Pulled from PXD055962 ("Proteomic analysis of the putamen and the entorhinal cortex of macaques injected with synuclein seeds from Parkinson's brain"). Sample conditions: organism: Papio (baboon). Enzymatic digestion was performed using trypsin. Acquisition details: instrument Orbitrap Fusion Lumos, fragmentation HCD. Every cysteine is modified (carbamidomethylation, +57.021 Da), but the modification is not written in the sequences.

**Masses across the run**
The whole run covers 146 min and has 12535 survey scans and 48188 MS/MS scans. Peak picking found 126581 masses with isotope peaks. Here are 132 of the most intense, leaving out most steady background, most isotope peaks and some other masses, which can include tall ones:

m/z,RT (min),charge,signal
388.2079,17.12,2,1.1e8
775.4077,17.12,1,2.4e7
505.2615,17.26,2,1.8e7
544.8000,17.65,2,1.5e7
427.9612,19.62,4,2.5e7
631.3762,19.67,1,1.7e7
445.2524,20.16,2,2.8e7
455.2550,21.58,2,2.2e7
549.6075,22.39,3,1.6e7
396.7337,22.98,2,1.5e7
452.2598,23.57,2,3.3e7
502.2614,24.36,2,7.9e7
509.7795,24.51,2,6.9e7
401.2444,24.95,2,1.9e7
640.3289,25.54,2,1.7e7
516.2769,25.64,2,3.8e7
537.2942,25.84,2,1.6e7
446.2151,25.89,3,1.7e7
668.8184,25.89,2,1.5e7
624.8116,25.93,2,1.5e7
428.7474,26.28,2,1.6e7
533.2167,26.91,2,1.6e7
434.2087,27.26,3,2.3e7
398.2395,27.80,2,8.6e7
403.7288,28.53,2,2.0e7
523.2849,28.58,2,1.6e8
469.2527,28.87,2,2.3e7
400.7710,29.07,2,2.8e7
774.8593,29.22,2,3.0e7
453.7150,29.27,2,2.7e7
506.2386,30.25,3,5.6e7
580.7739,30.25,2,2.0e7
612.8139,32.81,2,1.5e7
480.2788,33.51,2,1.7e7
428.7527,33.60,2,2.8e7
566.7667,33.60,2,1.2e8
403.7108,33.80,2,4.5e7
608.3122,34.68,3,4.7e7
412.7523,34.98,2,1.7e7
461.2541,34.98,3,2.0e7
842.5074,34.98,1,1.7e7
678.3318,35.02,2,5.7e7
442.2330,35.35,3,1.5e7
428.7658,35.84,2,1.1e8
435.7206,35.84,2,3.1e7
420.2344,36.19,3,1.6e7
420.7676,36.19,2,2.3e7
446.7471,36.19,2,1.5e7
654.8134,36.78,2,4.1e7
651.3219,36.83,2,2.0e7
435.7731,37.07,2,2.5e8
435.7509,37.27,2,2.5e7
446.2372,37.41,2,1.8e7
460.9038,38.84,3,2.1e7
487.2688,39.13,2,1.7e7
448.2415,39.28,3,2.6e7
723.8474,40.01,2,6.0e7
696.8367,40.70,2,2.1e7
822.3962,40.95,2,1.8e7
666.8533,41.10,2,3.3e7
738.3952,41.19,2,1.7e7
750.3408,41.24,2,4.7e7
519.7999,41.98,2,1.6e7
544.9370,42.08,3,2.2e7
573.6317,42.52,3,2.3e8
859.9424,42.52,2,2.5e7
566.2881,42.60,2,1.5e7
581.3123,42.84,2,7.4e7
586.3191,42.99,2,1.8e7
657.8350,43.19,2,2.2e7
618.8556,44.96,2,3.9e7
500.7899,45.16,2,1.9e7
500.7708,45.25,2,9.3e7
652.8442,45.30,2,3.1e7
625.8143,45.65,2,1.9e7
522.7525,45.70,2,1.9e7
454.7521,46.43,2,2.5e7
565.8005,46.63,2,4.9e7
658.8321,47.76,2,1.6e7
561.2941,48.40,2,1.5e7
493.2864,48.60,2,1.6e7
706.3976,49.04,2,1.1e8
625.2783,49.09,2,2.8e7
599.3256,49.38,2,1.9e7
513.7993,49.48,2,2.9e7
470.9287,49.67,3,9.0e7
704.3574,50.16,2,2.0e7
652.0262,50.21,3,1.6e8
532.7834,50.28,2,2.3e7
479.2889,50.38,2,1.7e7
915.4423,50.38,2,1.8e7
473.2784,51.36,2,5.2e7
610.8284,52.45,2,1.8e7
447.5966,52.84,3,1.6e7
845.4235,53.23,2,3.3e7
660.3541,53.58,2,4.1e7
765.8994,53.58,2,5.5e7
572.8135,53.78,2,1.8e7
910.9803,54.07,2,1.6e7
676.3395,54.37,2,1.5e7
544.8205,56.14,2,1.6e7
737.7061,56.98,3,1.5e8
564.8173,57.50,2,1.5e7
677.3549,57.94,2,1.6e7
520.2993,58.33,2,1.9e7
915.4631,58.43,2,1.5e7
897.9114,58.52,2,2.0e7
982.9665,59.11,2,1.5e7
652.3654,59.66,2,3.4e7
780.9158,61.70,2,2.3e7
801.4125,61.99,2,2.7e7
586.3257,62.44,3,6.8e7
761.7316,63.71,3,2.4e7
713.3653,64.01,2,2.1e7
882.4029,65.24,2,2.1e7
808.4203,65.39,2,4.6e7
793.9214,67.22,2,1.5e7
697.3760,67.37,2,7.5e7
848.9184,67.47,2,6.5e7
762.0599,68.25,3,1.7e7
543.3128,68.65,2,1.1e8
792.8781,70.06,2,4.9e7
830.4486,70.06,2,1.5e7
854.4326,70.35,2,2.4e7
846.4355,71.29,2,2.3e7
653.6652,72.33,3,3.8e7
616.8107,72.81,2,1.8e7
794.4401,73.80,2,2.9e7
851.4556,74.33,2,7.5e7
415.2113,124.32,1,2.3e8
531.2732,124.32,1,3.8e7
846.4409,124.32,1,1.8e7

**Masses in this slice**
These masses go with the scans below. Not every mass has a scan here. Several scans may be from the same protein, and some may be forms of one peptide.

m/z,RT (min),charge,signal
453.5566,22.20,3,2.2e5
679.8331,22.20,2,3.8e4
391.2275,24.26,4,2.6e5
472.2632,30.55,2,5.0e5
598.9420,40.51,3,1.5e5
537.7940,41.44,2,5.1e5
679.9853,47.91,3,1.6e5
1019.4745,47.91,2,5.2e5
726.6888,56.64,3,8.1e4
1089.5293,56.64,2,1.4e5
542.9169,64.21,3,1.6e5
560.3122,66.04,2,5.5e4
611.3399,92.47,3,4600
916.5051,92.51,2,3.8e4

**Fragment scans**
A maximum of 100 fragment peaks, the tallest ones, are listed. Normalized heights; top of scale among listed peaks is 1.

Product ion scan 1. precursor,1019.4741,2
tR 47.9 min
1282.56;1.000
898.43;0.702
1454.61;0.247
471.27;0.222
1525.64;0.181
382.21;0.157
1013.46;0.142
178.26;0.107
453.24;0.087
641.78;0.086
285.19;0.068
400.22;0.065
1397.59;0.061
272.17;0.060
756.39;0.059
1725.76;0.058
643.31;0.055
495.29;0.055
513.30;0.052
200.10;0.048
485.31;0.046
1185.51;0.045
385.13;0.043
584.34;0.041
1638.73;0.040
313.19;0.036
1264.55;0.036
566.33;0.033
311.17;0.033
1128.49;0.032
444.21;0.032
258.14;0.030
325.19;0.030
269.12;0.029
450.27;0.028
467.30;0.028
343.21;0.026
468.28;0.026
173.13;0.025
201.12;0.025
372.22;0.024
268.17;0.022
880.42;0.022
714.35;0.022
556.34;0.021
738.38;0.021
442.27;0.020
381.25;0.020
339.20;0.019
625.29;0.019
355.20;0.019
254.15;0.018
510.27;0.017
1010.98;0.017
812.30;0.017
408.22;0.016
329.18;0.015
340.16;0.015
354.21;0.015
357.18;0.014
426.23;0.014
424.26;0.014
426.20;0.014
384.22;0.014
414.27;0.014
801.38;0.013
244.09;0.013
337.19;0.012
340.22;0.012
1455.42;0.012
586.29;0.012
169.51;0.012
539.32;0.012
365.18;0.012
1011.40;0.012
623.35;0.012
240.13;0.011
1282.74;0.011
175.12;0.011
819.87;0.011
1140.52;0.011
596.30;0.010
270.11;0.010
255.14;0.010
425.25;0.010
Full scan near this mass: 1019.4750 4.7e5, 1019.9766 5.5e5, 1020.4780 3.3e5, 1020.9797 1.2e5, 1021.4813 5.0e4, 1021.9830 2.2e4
Annotation:
173.13 → int. LS-CO
175.12 → y(1)
200.10 → b(3)
201.12 → int. LS
240.13 → int. AAP
244.09 → int. AGD
255.14 → y(2)-NH3
258.14 → int. GLS
270.11 → int. GDP
272.17 → y(2)
285.19 → a(4)
313.19 → b(4)
329.18 → int. AGLS
343.21 → y(3)
357.18 → int. LAGD
372.22 → a(5)
382.21 → b(5)-H2O
385.13 → int. DPGD
400.22 → b(5)
471.27 → y(5)
485.31 → a(6)
495.29 → b(6)-H2O
513.30 → b(6)
556.34 → a(7)
566.33 → b(7)-H2O
584.34 → b(7)
586.29 → y(6)
623.35 → b(8)-H2O
641.78 → y(14)(2+)
643.31 → y(7)
714.35 → y(8)
738.38 → b(9)-H2O
756.39 → b(9)
801.38 → y(9)
819.87 → y(18)(2+)
880.42 → y(10)-H2O
898.43 → y(10)
1013.46 → y(11)
1128.49 → y(12)
1140.52 → b(13)
1185.51 → y(13)
1264.55 → y(14)-H2O
1282.56 → y(14)
1397.59 → y(15)
1454.61 → y(16)
1525.64 → y(17)
1638.73 → y(18)
1725.76 → y(19)
Top hit: AAGLSLAGDPGDDPSAGDGAAPR
Chance of being right: 99%
Protein: Chronophin (PDXP, A0A096NJX4, Papio anubis)

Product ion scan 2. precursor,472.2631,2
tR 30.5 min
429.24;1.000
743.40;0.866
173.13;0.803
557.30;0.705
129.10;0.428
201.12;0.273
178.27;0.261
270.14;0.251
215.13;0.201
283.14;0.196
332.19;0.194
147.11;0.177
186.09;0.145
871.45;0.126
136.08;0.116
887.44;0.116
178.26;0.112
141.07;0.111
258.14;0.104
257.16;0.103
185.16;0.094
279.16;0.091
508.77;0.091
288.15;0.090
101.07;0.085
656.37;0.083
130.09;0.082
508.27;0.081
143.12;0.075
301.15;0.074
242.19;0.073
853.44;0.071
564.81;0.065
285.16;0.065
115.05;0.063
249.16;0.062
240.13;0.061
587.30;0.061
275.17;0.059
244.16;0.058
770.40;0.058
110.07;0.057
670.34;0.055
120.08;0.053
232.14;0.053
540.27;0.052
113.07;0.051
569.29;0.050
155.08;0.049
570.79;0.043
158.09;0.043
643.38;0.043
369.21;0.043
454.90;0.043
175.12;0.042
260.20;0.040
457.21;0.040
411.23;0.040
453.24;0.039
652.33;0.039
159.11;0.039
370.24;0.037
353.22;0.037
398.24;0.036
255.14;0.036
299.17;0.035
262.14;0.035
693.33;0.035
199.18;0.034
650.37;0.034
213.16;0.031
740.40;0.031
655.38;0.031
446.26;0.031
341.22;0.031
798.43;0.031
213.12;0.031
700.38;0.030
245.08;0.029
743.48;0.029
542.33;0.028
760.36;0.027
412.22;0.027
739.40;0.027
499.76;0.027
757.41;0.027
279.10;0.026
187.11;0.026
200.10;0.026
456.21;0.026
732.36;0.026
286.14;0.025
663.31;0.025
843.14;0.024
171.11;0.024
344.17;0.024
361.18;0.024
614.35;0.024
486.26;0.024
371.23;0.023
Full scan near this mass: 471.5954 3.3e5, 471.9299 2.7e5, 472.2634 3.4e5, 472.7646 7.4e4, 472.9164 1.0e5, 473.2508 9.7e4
Annotation:
158.09 → y(1)-NH3
173.13 → a(2)
175.12 → y(1)
201.12 → b(2)
232.14 → y(2)
270.14 → b(3)-H2O
279.16 → y(5)(2+)
286.14 → int. VEG
288.15 → b(3)
361.18 → y(3)
369.21 → b(4)-H2O
540.27 → y(5)-NH3
557.30 → y(5)
656.37 → y(6)
743.40 → y(7)
Top hit: TVSVPVEGR
Chance of being right: 99%
Protein: Synaptic Ras GTPase activating protein 1 (SYNGAP1, A0A2I3M6K6, Papio anubis)

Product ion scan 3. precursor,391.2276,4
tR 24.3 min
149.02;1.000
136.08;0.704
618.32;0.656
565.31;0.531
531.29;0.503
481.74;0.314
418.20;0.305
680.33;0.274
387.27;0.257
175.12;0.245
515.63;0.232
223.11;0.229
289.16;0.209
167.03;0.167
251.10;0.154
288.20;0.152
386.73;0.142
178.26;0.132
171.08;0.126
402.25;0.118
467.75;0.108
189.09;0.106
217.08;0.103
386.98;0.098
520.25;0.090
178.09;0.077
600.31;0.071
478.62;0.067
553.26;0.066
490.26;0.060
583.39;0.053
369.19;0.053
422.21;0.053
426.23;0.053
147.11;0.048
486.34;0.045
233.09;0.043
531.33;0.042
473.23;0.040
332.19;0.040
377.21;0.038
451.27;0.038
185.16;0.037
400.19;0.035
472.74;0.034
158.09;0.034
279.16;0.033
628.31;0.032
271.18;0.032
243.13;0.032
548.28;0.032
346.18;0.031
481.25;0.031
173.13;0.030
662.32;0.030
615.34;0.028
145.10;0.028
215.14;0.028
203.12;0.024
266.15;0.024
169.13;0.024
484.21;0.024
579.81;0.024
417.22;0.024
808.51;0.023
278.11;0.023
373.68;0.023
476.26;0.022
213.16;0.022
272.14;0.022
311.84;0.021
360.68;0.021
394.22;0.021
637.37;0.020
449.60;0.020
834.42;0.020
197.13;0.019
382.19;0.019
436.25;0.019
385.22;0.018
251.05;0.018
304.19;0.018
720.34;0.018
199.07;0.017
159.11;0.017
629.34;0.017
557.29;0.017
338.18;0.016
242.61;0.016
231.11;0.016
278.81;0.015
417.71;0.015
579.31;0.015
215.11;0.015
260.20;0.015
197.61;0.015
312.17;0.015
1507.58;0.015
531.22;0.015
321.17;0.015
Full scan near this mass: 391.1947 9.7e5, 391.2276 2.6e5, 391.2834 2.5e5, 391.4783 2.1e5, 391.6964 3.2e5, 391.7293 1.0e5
Annotation:
158.09 → y(1)-NH3
175.12 → y(1)
199.07 → b(2)-NH3
242.61 → b(4)-NH3(2+)
271.18 → y(2)-NH3
288.20 → y(2)
369.19 → b(6)-NH3(2+)
386.73 → precursor-H2O(4+)
386.98 → precursor-NH3(4+)
387.27 → y(3)
417.22 → b(7)-H2O(2+)
417.71 → b(7)-NH3(2+)
426.23 → b(7)(2+)
449.60 → y(11)(3+)
478.62 → y(12)(3+)
481.25 → b(8)-H2O(2+)
481.74 → b(8)-NH3(2+)
484.21 → b(4)-NH3
486.34 → y(4)
490.26 → b(8)(2+)
531.33 → y(9)(2+)
579.31 → b(10)-H2O(2+)
579.81 → b(10)-NH3(2+)
583.39 → y(5)
629.34 → b(11)-NH3(2+)
808.51 → y(7)
834.42 → b(7)-NH3
Top hit: QSERPRPQPVVLR
Chance of being right: 99%
Protein: Synaptic Ras GTPase activating protein 1 (SYNGAP1, A0A2I3M6K6, Papio anubis)

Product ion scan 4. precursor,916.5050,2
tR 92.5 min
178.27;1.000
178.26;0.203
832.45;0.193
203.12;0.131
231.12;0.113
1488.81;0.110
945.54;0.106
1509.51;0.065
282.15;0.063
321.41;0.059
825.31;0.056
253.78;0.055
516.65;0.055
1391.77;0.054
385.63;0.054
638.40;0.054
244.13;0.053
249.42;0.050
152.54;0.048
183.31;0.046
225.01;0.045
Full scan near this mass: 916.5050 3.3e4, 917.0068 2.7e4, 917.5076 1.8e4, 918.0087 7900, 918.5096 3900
Annotation:
203.12 → a(2)
231.12 → b(2)
832.45 → y(7)
945.54 → y(8)
1391.77 → y(12)
1488.81 → y(13)
Top hit: MVIPTTMLLPTTWLSK
Chance of being right: 90%
Protein: NADH-ubiquinone oxidoreductase chain 4 (ND4, K9MUQ8, Papio anubis)

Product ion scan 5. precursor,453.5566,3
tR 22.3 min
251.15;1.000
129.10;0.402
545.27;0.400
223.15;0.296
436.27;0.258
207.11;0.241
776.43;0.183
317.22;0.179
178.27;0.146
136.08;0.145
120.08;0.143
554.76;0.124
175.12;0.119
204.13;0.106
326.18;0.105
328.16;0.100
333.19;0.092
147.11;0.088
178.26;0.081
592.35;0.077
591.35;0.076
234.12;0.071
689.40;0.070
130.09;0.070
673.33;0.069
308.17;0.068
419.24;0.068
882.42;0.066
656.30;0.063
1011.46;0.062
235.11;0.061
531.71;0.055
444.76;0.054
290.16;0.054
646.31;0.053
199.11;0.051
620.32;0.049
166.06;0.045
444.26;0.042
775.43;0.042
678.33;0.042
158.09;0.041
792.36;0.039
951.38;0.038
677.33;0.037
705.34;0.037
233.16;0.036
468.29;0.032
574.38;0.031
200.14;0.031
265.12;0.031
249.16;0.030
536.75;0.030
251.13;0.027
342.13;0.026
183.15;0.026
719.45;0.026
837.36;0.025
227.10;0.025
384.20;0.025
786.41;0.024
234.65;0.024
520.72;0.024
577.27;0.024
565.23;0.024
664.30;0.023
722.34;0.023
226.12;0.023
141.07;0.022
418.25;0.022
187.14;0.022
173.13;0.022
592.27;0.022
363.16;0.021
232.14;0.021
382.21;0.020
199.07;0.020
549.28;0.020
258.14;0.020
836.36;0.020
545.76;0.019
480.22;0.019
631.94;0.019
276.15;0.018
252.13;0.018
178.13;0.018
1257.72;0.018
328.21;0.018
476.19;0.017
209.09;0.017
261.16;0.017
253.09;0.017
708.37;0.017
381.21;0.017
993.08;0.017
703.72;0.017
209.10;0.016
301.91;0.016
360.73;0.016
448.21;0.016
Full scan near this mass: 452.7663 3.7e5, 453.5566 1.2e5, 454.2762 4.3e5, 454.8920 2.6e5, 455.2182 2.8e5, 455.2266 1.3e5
Annotation:
120.08 → imm(F)
129.10 → y(1)-H2O
130.09 → y(1)-NH3
147.11 → y(1)
223.15 → a(2)
251.15 → b(2)
258.14 → y(2)-H2O
276.15 → y(2)
342.13 → int. PED
384.20 → y(6)(2+)
545.76 → y(9)-H2O(2+)
554.76 → y(9)(2+)
592.27 → b(5)
620.32 → y(5)
882.42 → y(7)
1011.46 → y(8)
Top hit: LHPEDFSEKEK
Chance of being right: 99%
Protein: NADH dehydrogenase [ubiquinone] 1 subunit C2 (NDUFC2, A0A096MW31, Papio anubis)
Further peaks fit a co-eluting peptide: IYEDGDDDMKR/3 at m/z 452.86, with y(1) 175.12, y(4) 549.28, y(5) 664.30, y(7) 836.36, y(8) 951.38

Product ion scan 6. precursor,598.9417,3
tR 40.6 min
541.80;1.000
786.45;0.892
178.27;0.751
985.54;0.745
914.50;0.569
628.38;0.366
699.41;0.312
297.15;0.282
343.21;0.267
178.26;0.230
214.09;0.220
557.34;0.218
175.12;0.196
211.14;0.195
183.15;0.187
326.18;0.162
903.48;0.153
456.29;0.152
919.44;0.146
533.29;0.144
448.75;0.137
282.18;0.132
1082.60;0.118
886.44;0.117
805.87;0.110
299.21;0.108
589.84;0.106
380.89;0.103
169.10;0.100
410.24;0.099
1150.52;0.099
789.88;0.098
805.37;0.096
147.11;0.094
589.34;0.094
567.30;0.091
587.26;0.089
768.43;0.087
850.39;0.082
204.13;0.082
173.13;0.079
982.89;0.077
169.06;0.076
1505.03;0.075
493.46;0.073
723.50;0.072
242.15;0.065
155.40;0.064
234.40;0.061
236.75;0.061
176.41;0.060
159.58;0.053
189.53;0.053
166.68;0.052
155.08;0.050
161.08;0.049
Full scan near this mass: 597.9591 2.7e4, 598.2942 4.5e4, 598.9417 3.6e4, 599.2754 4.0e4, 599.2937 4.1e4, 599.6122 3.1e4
Annotation:
147.11 → y(1)
169.06 → b(2)-NH3
204.13 → y(2)
805.37 → y(14)(2+)
805.87 → y(14)(2+)+i
850.39 → y(8)
1150.52 → y(10)
Top hit: GQTCVVHYTGMLEDGK
Chance of being right: 70%
Protein: peptidylprolyl isomerase (SDCBP2, A0A096NV54, Papio anubis), if the peptide is right

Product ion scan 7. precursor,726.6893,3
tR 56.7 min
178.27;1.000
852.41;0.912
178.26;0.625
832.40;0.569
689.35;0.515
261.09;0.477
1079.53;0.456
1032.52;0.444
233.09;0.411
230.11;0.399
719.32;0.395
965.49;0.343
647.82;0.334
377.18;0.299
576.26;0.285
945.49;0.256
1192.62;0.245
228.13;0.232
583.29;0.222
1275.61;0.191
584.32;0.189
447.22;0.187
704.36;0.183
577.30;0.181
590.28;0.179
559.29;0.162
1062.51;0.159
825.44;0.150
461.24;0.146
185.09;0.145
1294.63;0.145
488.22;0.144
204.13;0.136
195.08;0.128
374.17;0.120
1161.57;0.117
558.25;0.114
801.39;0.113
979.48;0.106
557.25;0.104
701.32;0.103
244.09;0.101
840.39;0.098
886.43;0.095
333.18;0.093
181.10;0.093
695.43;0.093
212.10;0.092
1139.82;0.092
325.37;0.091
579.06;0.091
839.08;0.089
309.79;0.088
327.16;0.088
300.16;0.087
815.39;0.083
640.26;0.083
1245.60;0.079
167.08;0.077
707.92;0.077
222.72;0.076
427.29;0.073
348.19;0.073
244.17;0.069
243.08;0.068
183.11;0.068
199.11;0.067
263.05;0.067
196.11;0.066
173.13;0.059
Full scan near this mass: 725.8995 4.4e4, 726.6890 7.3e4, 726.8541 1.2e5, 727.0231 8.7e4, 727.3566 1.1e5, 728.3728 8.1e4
Annotation:
212.10 → b(2)-H2O
230.11 → b(2)
327.16 → int. PTQ
348.19 → int. FLS
377.18 → b(3)
461.24 → y(4)
559.29 → b(5)-H2O
577.30 → b(5)
590.28 → y(5)
701.32 → y(6)-H2O
719.32 → y(6)
801.39 → y(14)(2+)
815.39 → y(7)-NH3
832.40 → y(7)
886.43 → b(8)-NH3
945.49 → y(8)
1032.52 → y(9)
1161.57 → y(10)
1275.61 → y(11)
Top hit: TQFLSPTQNESLLEENAEK
Chance of being right: 99%
Protein: AP-3 complex subunit beta (AP3B2, A0A2I3N6W2, Papio anubis)
Further peaks fit a co-eluting peptide: EMLNLYIENEGK/2 at m/z 726.85, with y(2) 204.13, b(2) 261.09, y(3) 333.18, b(3) 374.17, y(4) 447.22, b(4) 488.22, y(5) 576.26, y(6) 689.35, y(7) 852.41, y(8) 965.49, y(9) 1079.53, y(10) 1192.62

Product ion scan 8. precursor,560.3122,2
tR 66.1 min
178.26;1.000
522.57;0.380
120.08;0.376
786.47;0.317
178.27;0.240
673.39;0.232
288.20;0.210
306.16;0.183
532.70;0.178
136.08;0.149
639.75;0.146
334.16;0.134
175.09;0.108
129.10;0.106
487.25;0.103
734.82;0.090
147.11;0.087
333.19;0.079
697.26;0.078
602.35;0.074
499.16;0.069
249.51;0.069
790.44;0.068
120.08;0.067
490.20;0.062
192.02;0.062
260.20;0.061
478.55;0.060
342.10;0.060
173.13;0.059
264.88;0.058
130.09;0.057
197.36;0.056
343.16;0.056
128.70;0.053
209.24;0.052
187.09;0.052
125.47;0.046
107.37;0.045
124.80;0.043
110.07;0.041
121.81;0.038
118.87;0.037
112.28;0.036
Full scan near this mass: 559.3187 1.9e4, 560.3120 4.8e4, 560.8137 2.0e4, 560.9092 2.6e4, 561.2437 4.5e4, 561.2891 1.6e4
Annotation:
120.08 → imm(F)
129.10 → y(1)-H2O
130.09 → y(1)-NH3
147.11 → y(1)
260.20 → y(2)
306.16 → a(2)
334.16 → b(2)
343.16 → int. VQD
602.35 → y(5)
673.39 → y(6)
786.47 → y(7)
Top hit: FWLAVQDLK
Chance of being right: 99%
Protein: a variant or close relative of Regulator of G protein signaling 7 (RGS7, A0A2I3LQE7, Papio anubis)

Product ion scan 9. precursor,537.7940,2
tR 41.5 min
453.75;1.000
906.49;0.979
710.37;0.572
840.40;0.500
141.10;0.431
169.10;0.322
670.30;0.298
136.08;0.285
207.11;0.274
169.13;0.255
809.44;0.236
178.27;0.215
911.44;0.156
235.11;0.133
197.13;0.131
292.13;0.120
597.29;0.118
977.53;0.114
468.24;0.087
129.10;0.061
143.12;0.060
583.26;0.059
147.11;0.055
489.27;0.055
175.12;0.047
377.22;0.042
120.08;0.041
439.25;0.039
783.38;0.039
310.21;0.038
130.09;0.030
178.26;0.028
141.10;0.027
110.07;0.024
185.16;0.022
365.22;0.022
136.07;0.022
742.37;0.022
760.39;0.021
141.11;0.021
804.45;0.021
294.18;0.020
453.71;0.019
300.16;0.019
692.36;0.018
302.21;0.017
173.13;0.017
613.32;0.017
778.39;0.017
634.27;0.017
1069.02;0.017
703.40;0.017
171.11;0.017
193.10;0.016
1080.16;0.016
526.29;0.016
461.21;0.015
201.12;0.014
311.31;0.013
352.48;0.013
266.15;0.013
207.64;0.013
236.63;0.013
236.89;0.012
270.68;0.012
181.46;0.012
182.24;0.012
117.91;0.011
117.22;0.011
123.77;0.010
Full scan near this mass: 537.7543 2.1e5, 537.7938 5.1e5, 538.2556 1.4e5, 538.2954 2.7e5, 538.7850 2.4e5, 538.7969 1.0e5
Annotation:
120.08 → imm(F)
129.10 → y(1)-H2O
130.09 → y(1)-NH3
141.10 → a(2)
147.11 → y(1)
169.10 → b(2)
169.13 → int. PV-CO
197.13 → int. PV
207.11 → int. SF-CO
235.11 → int. SF
266.15 → b(3)
294.18 → y(2)
310.21 → int. PVL
365.22 → b(4)
439.25 → int. PVLE
453.75 → y(8)(2+)
468.24 → y(4)
489.27 → y(9)(2+)
526.29 → int. PVLES
597.29 → y(5)
613.32 → int. PVLESS
692.36 → y(6)-H2O
710.37 → y(6)
809.44 → y(7)
906.49 → y(8)
977.53 → y(9)
Top hit: PAPVLESSFK
Chance of being right: 99%
Protein: AP-3 complex subunit beta (AP3B2, A0A2I3N6W2, Papio anubis)

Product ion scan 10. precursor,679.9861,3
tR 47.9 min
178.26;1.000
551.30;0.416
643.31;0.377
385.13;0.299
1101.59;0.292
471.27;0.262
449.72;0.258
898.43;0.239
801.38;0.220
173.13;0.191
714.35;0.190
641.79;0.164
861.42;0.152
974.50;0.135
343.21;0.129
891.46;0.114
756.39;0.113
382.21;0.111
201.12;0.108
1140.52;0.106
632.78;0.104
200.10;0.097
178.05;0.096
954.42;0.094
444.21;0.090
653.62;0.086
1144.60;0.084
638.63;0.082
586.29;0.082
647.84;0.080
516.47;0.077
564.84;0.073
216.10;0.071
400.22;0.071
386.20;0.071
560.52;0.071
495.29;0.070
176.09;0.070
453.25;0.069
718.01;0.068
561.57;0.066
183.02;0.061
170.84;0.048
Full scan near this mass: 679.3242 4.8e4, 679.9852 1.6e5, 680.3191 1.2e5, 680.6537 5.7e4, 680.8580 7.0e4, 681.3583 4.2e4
The same neutral mass as scan 1, at another charge and at about the same time. Recurring here: that scan's y(3), y(5), y(6), y(7), y(8), y(9), y(10) and y(14)(2+).
Annotation:
200.10 → b(3)
216.10 → int. SAG
343.21 → y(3)
382.21 → b(5)-H2O
385.13 → int. DPGD
400.22 → b(5)
449.72 → y(10)(2+)
471.27 → y(5)
495.29 → b(6)-H2O
586.29 → y(6)
632.78 → y(14)-H2O(2+)
641.79 → y(14)(2+)
643.31 → y(7)
714.35 → y(8)
756.39 → b(9)
801.38 → y(9)
898.43 → y(10)
1140.52 → b(13)
Top hit: AAGLSLAGDPGDDPSAGDGAAPR
Chance of being right: 90%
Protein: Chronophin (PDXP, A0A096NJX4, Papio anubis)

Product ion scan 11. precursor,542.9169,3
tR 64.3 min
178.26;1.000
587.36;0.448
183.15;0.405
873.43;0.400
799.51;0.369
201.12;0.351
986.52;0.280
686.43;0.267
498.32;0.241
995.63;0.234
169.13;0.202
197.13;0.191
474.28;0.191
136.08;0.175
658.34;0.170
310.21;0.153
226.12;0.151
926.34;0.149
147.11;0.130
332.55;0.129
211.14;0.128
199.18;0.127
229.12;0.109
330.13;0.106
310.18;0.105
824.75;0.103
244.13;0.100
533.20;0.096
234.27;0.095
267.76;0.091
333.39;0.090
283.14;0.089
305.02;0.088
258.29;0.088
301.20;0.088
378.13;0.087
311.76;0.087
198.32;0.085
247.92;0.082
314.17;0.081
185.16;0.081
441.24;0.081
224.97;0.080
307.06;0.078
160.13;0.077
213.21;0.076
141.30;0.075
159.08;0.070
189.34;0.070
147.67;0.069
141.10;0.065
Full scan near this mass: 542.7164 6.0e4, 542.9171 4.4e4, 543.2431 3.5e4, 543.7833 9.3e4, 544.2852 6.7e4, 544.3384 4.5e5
Annotation: none
Top hit: unidentified

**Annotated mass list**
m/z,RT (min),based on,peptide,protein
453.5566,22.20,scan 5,LHPEDFSEKEK,NDUFC2
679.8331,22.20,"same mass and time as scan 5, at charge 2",LHPEDFSEKEK,NDUFC2
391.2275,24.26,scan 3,QSERPRPQPVVLR,SYNGAP1
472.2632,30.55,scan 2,TVSVPVEGR,SYNGAP1
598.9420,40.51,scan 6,GQTCVVHYTGMLEDGK (uncertain),"SDCBP2, if the peptide is right"
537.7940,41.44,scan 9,PAPVLESSFK,AP3B2
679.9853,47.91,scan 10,AAGLSLAGDPGDDPSAGDGAAPR,PDXP
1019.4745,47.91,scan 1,AAGLSLAGDPGDDPSAGDGAAPR,PDXP
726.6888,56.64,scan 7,TQFLSPTQNESLLEENAEK,AP3B2
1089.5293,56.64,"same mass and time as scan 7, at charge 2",TQFLSPTQNESLLEENAEK,AP3B2
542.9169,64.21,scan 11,not assigned,-
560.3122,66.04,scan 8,FWLAVQDLK,a variant or close relative of RGS7
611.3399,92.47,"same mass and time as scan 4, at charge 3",MVIPTTMLLPTTWLSK,ND4
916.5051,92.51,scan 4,MVIPTTMLLPTTWLSK,ND4

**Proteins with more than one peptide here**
- Scans 2 and 3: 2 peptides of Synaptic Ras GTPase activating protein 1 (SYNGAP1, A0A2I3M6K6, Papio anubis). These scans cover residues 85-93 and 737-749 of its 1345 residues.
- Scans 7 and 9: 2 peptides of AP-3 complex subunit beta (AP3B2, A0A2I3N6W2, Papio anubis). These scans cover residues 249-267 and 607-616 of its 1101 residues.